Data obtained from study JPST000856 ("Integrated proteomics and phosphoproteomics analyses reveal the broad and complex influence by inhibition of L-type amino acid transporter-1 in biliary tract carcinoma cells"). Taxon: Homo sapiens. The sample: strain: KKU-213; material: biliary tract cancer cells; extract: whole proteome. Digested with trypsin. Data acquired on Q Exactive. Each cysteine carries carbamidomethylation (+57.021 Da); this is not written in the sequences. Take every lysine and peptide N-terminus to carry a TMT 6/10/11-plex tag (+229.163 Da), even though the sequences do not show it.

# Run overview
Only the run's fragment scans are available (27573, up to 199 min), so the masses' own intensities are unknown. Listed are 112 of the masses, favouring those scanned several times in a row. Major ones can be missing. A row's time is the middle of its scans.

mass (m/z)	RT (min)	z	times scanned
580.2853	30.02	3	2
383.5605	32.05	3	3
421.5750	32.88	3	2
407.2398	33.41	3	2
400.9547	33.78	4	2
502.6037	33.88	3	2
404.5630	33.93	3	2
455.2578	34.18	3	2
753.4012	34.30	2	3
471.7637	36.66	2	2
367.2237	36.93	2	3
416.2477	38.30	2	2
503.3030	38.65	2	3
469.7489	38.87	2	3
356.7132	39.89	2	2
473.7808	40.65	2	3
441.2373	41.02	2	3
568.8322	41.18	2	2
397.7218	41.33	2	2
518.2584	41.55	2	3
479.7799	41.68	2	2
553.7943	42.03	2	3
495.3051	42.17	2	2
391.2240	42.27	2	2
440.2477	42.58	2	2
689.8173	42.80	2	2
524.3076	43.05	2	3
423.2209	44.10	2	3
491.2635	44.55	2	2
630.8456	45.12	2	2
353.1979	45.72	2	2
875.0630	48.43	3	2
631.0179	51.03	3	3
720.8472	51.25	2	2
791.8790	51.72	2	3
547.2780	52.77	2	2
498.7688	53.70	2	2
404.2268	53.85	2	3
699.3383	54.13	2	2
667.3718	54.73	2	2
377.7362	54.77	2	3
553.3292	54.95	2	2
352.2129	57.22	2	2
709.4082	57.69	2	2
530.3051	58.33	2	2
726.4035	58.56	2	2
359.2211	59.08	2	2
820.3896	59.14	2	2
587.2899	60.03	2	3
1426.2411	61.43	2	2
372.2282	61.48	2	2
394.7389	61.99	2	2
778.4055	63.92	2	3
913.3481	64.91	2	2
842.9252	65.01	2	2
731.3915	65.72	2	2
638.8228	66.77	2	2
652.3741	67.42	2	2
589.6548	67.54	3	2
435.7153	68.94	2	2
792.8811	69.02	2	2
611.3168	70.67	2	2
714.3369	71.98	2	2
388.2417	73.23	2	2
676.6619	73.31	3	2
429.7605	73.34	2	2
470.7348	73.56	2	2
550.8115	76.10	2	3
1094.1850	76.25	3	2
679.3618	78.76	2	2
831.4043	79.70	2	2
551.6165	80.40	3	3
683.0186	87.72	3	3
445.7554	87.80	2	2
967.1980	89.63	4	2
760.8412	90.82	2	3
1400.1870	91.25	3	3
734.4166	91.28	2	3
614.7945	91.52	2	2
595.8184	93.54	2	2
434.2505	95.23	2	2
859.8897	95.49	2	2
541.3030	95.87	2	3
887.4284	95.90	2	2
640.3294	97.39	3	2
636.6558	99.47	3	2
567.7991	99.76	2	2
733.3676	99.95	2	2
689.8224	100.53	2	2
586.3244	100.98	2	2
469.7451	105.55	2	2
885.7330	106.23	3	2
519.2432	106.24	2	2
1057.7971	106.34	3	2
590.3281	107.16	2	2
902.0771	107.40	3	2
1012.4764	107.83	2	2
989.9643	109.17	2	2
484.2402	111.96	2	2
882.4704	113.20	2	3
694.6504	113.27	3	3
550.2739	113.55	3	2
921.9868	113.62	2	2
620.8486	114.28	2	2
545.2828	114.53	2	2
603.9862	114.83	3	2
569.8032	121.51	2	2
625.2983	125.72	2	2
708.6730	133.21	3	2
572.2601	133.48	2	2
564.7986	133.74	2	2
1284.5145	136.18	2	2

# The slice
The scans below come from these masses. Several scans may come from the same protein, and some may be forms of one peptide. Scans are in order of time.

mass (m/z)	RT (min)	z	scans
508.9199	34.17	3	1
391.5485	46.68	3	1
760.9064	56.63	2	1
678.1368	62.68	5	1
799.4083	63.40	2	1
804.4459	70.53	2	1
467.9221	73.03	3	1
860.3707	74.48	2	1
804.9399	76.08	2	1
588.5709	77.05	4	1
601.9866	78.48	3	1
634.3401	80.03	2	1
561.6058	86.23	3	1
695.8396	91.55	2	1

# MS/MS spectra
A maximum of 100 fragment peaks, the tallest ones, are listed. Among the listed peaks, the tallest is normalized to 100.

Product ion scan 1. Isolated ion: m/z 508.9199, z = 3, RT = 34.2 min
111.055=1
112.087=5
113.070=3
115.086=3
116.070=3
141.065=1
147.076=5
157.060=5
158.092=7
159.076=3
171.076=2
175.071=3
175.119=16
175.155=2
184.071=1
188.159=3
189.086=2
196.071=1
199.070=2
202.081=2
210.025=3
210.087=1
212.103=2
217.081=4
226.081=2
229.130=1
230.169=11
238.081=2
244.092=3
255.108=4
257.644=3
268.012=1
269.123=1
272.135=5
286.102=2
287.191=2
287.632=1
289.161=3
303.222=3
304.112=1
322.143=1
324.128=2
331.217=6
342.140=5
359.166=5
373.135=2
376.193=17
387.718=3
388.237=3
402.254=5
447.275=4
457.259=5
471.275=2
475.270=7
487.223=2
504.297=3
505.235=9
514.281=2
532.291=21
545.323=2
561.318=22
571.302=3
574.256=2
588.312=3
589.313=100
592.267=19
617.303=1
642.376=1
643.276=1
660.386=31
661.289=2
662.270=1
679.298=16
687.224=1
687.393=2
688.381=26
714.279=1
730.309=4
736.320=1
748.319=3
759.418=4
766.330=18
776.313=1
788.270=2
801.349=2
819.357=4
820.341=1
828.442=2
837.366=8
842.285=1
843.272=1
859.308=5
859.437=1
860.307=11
Peptide call: TGSGGVASSSESNR (near certain, 99%)
Annotation: 112.087 R-NH3 immonium; 141.065 internal AS-H2O; 147.076 internal SS-CO; 157.060 internal SS-H2O; 158.092 y1-NH3; 159.076 internal AS; 175.071 internal SS; 175.119 y1; 184.071 internal SN-H2O; 189.086 internal SE-CO; 199.070 internal SE-H2O; 202.081 internal SN; 217.081 internal SE; 230.169 intact tag; 272.135 y2-NH3; 286.102 internal SSE-H2O; 287.632 y5-H2O^2; 289.161 y2; 303.222 a1; 304.112 internal SSE; 331.217 b1; 359.166 y3-NH3; 376.193 y3; 388.237 b2; 447.275 a3; 457.259 b3-H2O; 475.270 b3; 487.223 y4-H2O; 504.297 a4; 505.235 y4; 514.281 b4-H2O; 532.291 b4; 561.318 a5; 571.302 b5-H2O; 574.256 y5-H2O; 589.313 b5; 592.267 y5; 660.386 a6; 661.289 y6-H2O; 662.270 y6-NH3; 679.298 y6; 688.381 b6; 748.319 y7-H2O; 759.418 b7; 766.330 y7; 819.357 y8-H2O; 820.341 y8-NH3; 828.442 b8-H2O; 837.366 y8

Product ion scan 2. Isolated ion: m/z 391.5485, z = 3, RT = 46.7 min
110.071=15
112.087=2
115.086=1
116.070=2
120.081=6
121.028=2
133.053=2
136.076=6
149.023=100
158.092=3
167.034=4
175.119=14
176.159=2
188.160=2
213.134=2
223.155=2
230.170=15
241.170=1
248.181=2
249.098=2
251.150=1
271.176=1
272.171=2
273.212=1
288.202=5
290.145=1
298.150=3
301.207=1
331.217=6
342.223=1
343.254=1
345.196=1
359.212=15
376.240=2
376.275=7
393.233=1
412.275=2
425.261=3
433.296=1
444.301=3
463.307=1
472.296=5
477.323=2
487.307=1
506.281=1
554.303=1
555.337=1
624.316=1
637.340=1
Peptide call: EIM[Oxidation]EHIR (near certain, 99%)
Annotation: 110.071 H immonium; 112.087 R-NH3 immonium; 158.092 y1-NH3; 175.119 y1; 213.134 y3^2; 230.170 intact tag; 271.176 y2-NH3; 288.202 y2; 331.217 a1; 359.212 b1; 425.261 y3; 444.301 a2; 472.296 b2; 554.303 y4; 555.337 b3-CH4SO; 637.340 y5-CH4SO

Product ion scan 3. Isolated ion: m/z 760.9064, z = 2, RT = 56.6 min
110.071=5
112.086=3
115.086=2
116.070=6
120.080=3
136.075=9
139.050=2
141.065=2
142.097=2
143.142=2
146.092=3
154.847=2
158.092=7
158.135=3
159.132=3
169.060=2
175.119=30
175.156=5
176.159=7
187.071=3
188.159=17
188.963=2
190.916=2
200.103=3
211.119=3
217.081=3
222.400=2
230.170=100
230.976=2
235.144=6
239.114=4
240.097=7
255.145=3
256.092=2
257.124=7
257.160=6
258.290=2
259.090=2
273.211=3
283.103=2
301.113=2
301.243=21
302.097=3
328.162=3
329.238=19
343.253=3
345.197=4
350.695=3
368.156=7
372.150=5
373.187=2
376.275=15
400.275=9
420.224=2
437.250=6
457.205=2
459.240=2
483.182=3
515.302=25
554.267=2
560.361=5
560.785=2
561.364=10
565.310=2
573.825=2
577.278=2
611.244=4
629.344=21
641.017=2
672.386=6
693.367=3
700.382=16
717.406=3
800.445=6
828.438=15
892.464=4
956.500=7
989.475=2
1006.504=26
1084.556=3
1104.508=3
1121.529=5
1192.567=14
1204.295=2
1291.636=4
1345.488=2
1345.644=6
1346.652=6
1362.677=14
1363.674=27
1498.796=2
Peptide call: VADNAQQQYVR (near certain, 99%)
Annotation: 112.086 R-NH3 immonium; 136.075 Y immonium; 158.092 y1-NH3; 175.119 y1; 230.170 intact tag; 257.160 y2-NH3; 301.113 internal ADN; 301.243 a1; 328.162 internal AQQ; 329.238 b1; 372.150 internal ADNA; 400.275 b2; 420.224 y3-NH3; 437.250 y3; 515.302 b3; 565.310 y4; 629.344 b4; 672.386 a5; 693.367 y5; 700.382 b5; 800.445 a6; 828.438 b6; 892.464 y7; 956.500 b7; 989.475 y8-NH3; 1006.504 y8; 1084.556 b8; 1104.508 y9-NH3; 1121.529 y9; 1192.567 y10

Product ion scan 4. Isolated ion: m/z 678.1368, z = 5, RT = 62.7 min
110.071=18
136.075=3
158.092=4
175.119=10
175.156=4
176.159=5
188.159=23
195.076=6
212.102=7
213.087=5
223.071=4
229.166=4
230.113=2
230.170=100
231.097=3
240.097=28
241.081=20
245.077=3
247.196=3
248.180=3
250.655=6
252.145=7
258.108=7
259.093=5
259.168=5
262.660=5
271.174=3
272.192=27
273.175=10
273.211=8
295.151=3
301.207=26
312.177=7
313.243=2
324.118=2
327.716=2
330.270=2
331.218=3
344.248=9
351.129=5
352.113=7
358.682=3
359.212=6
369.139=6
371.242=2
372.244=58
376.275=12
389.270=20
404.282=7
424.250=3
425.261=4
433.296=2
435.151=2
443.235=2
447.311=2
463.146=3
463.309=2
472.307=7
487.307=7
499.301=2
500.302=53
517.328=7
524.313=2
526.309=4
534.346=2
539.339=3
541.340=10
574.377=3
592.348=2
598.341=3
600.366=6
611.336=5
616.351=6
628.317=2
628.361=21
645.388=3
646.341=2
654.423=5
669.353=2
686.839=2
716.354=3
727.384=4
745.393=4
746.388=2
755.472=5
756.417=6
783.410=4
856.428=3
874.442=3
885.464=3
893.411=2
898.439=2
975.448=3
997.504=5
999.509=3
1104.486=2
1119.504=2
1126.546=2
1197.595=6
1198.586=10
Peptide call: AAQQQEEQEEKEEEDDEQTLHRAR picked at isotope +2 (very likely, 85%)
Annotation: 110.071 H immonium; 158.092 y1-NH3; 175.119 y1; 230.170 intact tag; 273.211 a1; 301.207 b1; 344.248 a2; 372.244 b2; 472.307 a3; 500.302 b3; 598.341 internal EEK-H2O; 600.366 a4; 611.336 b4-NH3; 616.351 internal EEK; 628.361 b4; 745.393 internal EEKE; 756.417 b5; 885.464 b6

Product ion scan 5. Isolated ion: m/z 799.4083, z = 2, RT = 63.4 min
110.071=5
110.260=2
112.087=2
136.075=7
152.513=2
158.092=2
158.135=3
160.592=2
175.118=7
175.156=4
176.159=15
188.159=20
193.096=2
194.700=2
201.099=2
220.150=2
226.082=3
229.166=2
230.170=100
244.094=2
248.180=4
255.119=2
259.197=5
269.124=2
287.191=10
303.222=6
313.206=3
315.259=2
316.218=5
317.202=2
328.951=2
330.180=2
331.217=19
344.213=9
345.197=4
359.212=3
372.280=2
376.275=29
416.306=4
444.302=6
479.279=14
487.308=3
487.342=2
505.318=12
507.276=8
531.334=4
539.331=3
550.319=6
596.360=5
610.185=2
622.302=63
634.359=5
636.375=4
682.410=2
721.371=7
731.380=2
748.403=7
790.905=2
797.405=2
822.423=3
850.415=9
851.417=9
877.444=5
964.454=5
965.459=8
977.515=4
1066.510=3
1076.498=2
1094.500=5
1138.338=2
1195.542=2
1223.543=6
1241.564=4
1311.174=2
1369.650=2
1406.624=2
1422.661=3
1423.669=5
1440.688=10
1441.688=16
Peptide call: GGYDVENEEK (near certain, 99%)
Annotation: 136.075 Y immonium; 230.170 intact tag; 259.197 a1; 287.191 b1; 316.218 a2; 344.213 b2; 376.275 y1; 479.279 a3; 487.308 y2-H2O; 505.318 y2; 507.276 b3; 622.302 b4; 634.359 y3; 721.371 b5; 731.380 y4-NH3; 748.403 y4; 822.423 a6; 850.415 b6; 851.417 b6 M+1; 877.444 y5; 964.454 b7

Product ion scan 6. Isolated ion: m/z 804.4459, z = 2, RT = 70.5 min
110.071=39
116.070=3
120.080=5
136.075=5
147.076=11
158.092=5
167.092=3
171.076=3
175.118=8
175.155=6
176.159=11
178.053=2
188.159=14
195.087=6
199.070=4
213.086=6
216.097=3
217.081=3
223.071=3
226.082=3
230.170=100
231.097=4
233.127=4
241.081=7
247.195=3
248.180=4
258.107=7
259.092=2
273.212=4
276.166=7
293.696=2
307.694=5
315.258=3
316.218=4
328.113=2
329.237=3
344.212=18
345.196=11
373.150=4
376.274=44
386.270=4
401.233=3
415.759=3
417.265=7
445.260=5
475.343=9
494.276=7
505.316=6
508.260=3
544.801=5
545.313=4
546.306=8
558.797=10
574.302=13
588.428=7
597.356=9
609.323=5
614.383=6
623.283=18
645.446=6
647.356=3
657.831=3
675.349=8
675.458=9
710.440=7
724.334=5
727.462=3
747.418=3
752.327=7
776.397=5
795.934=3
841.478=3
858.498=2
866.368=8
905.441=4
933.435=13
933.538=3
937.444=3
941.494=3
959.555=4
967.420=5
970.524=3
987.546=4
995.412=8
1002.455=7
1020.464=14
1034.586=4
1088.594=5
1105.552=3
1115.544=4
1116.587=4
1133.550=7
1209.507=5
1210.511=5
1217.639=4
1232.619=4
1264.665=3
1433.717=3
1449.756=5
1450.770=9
Peptide call: NTETEESLVK (near certain, 99%)
Annotation: 230.170 intact tag; 316.218 a1; 344.212 b1; 376.274 y1; 417.265 a2; 445.260 b2; 475.343 y2; 546.306 a3; 574.302 b3; 588.428 y3; 647.356 a4; 675.349 b4; 675.458 y4; 795.934 prec-NH3^2; 905.441 a6; 933.435 b6; 933.538 y6; 1002.455 b7-H2O; 1020.464 b7; 1034.586 y7; 1105.552 a8; 1115.544 b8-H2O; 1133.550 b8; 1232.619 b9

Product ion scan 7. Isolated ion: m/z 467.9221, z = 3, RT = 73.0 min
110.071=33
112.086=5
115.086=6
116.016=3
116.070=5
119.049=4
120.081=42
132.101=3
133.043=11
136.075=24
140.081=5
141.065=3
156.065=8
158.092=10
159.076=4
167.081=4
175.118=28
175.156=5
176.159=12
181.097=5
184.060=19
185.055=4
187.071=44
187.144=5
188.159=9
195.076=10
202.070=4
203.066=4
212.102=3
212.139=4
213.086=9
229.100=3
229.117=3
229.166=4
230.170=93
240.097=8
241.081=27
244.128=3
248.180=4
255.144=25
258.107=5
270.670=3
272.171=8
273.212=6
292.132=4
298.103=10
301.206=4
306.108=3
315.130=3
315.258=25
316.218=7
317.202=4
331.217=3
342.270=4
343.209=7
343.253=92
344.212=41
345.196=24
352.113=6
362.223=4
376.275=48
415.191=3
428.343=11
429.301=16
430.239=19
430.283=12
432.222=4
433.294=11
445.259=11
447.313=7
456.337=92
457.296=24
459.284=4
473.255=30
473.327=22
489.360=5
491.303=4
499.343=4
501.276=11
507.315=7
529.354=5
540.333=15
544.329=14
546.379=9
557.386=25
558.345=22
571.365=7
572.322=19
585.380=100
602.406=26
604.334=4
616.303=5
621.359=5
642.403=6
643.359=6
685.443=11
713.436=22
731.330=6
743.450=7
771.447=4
Peptide call: NITLDDASAPR (near certain, 99%)
Annotation: 112.086 R-NH3 immonium; 158.092 y1-NH3; 175.118 y1; 230.170 intact tag; 255.144 y2-NH3; 272.171 y2; 316.218 a1; 343.209 y3; 344.212 b1; 429.301 a2; 430.239 y4; 457.296 b2; 501.276 y5; 540.333 b3-H2O; 558.345 b3; 616.303 y6; 731.330 y7

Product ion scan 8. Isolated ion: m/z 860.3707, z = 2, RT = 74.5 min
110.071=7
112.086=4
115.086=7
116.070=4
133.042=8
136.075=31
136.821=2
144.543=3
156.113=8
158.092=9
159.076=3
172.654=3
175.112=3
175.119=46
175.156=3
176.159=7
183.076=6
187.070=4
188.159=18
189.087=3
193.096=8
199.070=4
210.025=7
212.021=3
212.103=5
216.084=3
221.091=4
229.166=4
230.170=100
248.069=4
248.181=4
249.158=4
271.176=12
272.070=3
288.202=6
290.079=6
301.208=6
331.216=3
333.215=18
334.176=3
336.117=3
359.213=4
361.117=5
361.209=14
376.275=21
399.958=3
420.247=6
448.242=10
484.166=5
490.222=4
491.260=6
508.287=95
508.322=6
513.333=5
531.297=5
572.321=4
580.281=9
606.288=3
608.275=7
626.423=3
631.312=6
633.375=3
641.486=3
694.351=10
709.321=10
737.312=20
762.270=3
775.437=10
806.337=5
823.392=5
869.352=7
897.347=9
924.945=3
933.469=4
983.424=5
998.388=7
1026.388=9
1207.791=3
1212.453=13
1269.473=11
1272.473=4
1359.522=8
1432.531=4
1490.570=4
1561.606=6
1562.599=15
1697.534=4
Peptide call: MSCECEADGYIR (near certain, 99%)
Annotation: 112.086 R-NH3 immonium; 133.042 C(cam) immonium; 136.075 Y immonium; 158.092 y1-NH3; 159.076 internal AD-CO; 175.119 y1; 187.070 internal AD; 193.096 internal GY-CO; 221.091 internal GY; 230.170 intact tag; 248.069 internal SC; 271.176 y2-NH3; 272.070 internal CE-H2O; 288.202 y2; 290.079 internal CE; 333.215 a1; 334.176 internal GYI; 336.117 internal DGY; 361.117 internal CEA; 361.209 b1; 420.247 a2; 448.242 b2; 491.260 y4-NH3; 508.287 y4; 580.281 a3; 606.288 y5-NH3; 608.275 b3; 694.351 y6; 709.321 a4; 737.312 b4; 823.392 y7; 869.352 a5; 897.347 b5; 983.424 y8; 998.388 a6; 1026.388 b6; 1212.453 b8; 1269.473 b9; 1359.522 y11; 1432.531 b10

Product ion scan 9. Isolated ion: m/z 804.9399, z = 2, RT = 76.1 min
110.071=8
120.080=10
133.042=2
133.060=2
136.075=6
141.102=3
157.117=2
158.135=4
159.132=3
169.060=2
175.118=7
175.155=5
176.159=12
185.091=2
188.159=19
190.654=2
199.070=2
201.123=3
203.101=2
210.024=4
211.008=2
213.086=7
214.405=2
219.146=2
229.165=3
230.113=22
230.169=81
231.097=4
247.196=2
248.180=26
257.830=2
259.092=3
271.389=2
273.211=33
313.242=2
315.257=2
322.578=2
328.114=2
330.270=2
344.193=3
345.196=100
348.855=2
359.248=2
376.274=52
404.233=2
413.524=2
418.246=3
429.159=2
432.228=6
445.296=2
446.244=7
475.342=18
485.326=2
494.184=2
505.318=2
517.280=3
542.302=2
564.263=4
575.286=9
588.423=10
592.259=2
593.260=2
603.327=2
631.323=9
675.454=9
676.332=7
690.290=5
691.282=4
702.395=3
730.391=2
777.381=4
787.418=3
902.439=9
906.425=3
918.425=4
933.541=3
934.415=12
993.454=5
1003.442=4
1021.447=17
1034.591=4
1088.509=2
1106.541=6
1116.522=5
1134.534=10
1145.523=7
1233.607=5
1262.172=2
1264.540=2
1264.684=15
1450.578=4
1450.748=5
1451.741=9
Relative to scan 6, the neutral mass is about 0.99 Da heavier. The peaks in common include that scan's y1, y2, y3, y4, y6 and y7. Shifted by that mass: scan 6's b1 to 345.196, b2 to 446.244, b3 to 575.286, b4 to 676.332, b6 to 934.415.
Peptide call: N[Deamidated]TETEESLVK (near certain, 99%)
Annotation: 201.123 internal SL; 203.101 internal TE-CO; 213.086 internal TE-H2O; 230.169 intact tag; 231.097 internal TE; 259.092 internal EE; 345.196 b1; 359.248 y1-NH3; 376.274 y1; 418.246 a2; 446.244 b2; 475.342 y2; 575.286 b3; 588.423 y3; 675.454 y4; 676.332 b4; 906.425 a6; 933.541 y6; 934.415 b6; 993.454 a7; 1003.442 b7-H2O; 1021.447 b7; 1034.591 y7; 1106.541 a8; 1116.522 b8-H2O; 1134.534 b8; 1233.607 b9; 1264.684 y9

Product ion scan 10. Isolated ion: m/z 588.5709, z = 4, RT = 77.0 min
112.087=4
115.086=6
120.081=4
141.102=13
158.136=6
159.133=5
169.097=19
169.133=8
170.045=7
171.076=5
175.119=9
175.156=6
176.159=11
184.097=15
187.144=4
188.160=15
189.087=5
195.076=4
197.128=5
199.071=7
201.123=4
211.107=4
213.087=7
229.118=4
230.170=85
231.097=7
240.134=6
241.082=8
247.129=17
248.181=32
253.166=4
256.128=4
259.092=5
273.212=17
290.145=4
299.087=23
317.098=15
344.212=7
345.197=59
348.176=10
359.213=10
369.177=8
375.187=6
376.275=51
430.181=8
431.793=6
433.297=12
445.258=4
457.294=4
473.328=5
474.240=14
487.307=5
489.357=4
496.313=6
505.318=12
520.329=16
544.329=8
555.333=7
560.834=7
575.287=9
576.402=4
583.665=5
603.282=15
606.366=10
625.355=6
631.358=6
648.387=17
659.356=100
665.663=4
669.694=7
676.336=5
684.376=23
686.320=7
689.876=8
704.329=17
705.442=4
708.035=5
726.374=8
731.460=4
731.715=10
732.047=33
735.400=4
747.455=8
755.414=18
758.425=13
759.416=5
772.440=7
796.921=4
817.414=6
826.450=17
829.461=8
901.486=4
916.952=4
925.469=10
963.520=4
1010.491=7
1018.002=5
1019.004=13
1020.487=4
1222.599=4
Peptide call: N[Deamidated]EETLREEEEEKK (very likely, 85%); N[Deamidated]EETLREEEEKEK (long shot, 10%)
These differ by one swap of neighbours.
Annotation for the first candidate: 112.087 R-NH3 immonium; 230.170 intact tag; 345.197 b1; 376.275 y1; 431.793 y3^2; 474.240 b2; 487.307 y4-H2O^2; 496.313 y4^2; 560.834 y5^2; 575.287 a3; 583.665 y10^3; 603.282 b3; 625.355 y6^2; 669.694 y12^3; 676.336 a4; 686.320 b4-H2O; 689.876 y7^2; 704.329 b4; 759.416 y8-NH3^2; 817.414 b5

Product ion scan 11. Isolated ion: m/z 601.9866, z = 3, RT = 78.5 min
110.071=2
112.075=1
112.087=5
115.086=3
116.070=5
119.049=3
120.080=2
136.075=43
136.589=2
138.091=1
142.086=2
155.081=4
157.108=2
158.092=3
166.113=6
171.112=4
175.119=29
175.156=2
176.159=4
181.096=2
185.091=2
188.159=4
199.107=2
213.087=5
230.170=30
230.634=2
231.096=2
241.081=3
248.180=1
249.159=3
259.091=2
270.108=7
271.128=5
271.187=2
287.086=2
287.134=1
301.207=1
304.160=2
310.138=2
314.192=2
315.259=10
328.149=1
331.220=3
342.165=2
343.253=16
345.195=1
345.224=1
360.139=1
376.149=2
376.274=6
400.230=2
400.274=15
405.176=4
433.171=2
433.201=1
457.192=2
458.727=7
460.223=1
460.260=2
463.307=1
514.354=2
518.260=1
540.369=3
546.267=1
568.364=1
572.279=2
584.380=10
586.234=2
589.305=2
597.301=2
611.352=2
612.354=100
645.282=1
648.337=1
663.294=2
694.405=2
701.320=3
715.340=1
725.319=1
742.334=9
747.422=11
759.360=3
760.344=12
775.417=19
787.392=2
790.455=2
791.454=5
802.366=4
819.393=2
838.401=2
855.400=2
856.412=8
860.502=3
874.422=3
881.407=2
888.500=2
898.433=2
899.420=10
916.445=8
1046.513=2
Peptide call: IGPDYIPTEEERR (near certain, 99%)
Annotation: 112.087 R-NH3 immonium; 136.075 Y immonium; 155.081 internal GP; 157.108 y1-H2O; 158.092 y1-NH3; 166.113 y2^2; 171.112 internal PT-CO; 175.119 y1; 181.096 internal PT-H2O; 185.091 internal PD-CO; 199.107 internal PT; 213.087 internal PD; 230.170 intact tag; 230.634 y3^2; 231.096 internal TE; 241.081 internal EE-H2O; 259.091 internal EE; 270.108 internal GPD; 310.138 internal PTE-H2O; 314.192 y2-NH3; 315.259 a1; 328.149 internal PTE; 331.220 y2; 343.253 b1; 360.139 internal TEE; 376.149 internal PDY; 400.274 b2; 433.171 internal GPDY; 457.192 internal PTEE; 458.727 y7^2; 460.260 y3; 572.279 y4-NH3; 586.234 internal PTEEE; 589.305 y4; 612.354 b4; 701.320 y5-NH3; 742.334 internal PTEEER; 747.422 a5; 775.417 b5; 802.366 y6-NH3; 819.393 y6; 860.502 a6; 888.500 b6; 898.433 y7-H2O; 899.420 y7-NH3; 916.445 y7

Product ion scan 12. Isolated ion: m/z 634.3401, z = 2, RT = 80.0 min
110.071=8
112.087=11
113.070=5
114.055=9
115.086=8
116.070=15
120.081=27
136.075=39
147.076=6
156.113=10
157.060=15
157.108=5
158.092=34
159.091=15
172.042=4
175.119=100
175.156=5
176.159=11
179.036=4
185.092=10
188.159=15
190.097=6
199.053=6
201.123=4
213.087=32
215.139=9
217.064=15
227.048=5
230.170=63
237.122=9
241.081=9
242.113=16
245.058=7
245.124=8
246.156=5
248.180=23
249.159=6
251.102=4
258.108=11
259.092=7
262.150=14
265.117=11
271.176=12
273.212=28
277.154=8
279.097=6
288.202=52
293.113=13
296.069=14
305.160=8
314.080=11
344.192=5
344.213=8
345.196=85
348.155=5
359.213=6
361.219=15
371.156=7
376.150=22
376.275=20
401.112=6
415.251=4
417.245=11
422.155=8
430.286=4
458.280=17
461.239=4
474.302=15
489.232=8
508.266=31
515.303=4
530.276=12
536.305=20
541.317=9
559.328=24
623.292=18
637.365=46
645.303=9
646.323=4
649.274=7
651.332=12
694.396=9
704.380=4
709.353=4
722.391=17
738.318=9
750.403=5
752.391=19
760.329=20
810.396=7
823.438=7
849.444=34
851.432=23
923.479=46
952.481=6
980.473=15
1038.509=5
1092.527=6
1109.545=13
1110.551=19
Peptide call: N[Deamidated]ITYEELR (near certain, 99%)
Annotation: 112.087 R-NH3 immonium; 136.075 Y immonium; 157.108 y1-H2O; 158.092 y1-NH3; 175.119 y1; 230.170 intact tag; 271.176 y2-NH3; 288.202 y2; 345.196 b1; 417.245 y3; 422.155 internal YEE; 430.286 a2; 458.280 b2; 541.317 b3-H2O; 559.328 b3; 694.396 a4; 704.380 b4-H2O; 709.353 y5; 722.391 b4; 810.396 y6; 823.438 a5; 851.432 b5; 923.479 y7; 952.481 a6; 980.473 b6

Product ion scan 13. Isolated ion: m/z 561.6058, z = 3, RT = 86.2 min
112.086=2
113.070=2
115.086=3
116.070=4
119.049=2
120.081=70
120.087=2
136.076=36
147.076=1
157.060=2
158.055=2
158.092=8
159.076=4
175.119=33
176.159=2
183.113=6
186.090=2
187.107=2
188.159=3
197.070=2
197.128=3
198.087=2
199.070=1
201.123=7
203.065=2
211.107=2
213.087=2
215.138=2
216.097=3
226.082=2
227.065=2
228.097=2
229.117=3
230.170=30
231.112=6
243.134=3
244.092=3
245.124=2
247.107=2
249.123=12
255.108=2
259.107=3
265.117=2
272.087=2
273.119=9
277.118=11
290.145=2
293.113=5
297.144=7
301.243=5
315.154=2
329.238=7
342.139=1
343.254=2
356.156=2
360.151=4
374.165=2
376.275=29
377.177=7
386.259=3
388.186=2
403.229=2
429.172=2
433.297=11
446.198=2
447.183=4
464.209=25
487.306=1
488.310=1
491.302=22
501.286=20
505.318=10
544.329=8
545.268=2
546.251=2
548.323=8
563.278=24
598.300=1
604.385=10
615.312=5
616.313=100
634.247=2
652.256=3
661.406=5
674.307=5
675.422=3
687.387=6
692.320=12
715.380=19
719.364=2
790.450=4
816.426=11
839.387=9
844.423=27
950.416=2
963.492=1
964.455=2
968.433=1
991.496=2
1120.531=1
Peptide call: VGDDVEFEVSSDR (near certain, 99%)
Annotation: 112.086 R-NH3 immonium; 120.081 F immonium; 158.092 y1-NH3; 175.119 y1; 187.107 internal VS; 201.123 internal VE-CO; 203.065 internal SD; 211.107 internal VE-H2O; 229.117 internal VE; 230.170 intact tag; 249.123 internal EF-CO; 259.107 internal EF-H2O; 273.119 y2-NH3; 277.118 internal EF; 290.145 y2; 301.243 a1; 329.238 b1; 360.151 y3-NH3; 377.177 y3; 386.259 b2; 446.198 y4-H2O; 447.183 y4-NH3; 464.209 y4; 501.286 b3; 545.268 y5-H2O; 546.251 y5-NH3; 563.278 y5; 598.300 b4-H2O; 616.313 b4; 674.307 y6-H2O; 687.387 a5; 692.320 y6; 715.380 b5; 816.426 a6; 839.387 y7; 844.423 b6; 950.416 y8-H2O; 963.492 a7; 968.433 y8; 991.496 b7; 1120.531 b8

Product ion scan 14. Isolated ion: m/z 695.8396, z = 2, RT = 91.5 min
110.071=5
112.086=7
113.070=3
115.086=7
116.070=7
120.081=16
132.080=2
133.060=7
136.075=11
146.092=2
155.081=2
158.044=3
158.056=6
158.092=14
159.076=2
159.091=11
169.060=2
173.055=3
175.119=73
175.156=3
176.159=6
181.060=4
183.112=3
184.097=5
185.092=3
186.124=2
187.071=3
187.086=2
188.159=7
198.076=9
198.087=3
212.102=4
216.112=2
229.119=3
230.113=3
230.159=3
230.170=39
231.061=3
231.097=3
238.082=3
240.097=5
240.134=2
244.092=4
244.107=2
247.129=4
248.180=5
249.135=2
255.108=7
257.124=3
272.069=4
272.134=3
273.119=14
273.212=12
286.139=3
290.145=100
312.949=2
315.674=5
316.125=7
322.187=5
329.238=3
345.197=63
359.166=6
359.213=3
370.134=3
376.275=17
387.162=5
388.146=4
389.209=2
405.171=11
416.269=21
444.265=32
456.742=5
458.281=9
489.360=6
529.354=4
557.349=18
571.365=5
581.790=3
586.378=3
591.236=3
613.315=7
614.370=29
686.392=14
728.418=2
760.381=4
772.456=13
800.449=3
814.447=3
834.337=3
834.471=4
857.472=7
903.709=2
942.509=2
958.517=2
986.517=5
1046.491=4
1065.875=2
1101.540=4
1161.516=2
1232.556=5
Peptide call: DVLGWGEN[Deamidated]DR (very likely, 90%)
Annotation: 112.086 R-NH3 immonium; 158.092 y1-NH3; 159.076 internal GE-CO; 159.091 W immonium; 169.060 internal GE-H2O; 175.119 y1; 187.071 internal GE; 216.112 internal GW-CO; 230.170 intact tag; 231.061 internal N[Deamidated]D; 244.107 internal GW; 272.134 y2-H2O; 273.119 y2-NH3; 290.145 y2; 345.197 b1; 387.162 y3-H2O; 388.146 y3-NH3; 405.171 y3; 416.269 a2; 444.265 b2; 529.354 a3; 557.349 b3; 586.378 a4; 591.236 y5; 614.370 b4; 772.456 a5; 800.449 b5; 834.337 y7; 857.472 b6; 958.517 a7; 986.517 b7; 1046.491 y9; 1101.540 b8

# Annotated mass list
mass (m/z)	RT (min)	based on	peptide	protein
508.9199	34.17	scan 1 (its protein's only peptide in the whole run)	TGSGGVASSSESNR	SF3A2 (rests on one peptide)
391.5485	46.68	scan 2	EIM[Oxidation]EHIR	MRPS25
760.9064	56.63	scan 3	VADNAQQQYVR	DDX54
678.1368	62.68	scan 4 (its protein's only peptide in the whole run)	AAQQQEEQEEKEEEDDEQTLHRAR picked at isotope +2	IGBP1 (rests on one peptide)
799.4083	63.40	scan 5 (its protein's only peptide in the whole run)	GGYDVENEEK	HBEGF (rests on one peptide)
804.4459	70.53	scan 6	NTETEESLVK	GUK1
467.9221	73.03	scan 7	NITLDDASAPR	CSDE1
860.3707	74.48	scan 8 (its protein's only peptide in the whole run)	MSCECEADGYIR	ULBP3 (rests on one peptide)
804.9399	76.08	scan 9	N[Deamidated]TETEESLVK	GUK1
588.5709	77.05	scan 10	N[Deamidated]EETLREEEEEKK	MRPS25
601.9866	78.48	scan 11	IGPDYIPTEEERR	OCIAD1
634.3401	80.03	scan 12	N[Deamidated]ITYEELR	OCIAD1
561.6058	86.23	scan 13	VGDDVEFEVSSDR	CSDE1
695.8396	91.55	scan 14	DVLGWGEN[Deamidated]DR	PPP1CC

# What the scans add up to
- Scans 2 and 10: 2 peptides of Small ribosomal subunit protein mS25 (MRPS25, P82663). These scans cover residues 97-103 and 109-121 of its 173 residues.
- Scans 7 and 13: 2 peptides of Cold shock domain-containing protein E1 (CSDE1, O75534). These scans cover residues 65-77 and 759-769 of its 798 residues.
- Scans 11 and 12: 2 peptides of OCIA domain-containing protein 1 (OCIAD1, Q9NX40). These scans cover residues 21-33 and 196-203 of its 245 residues.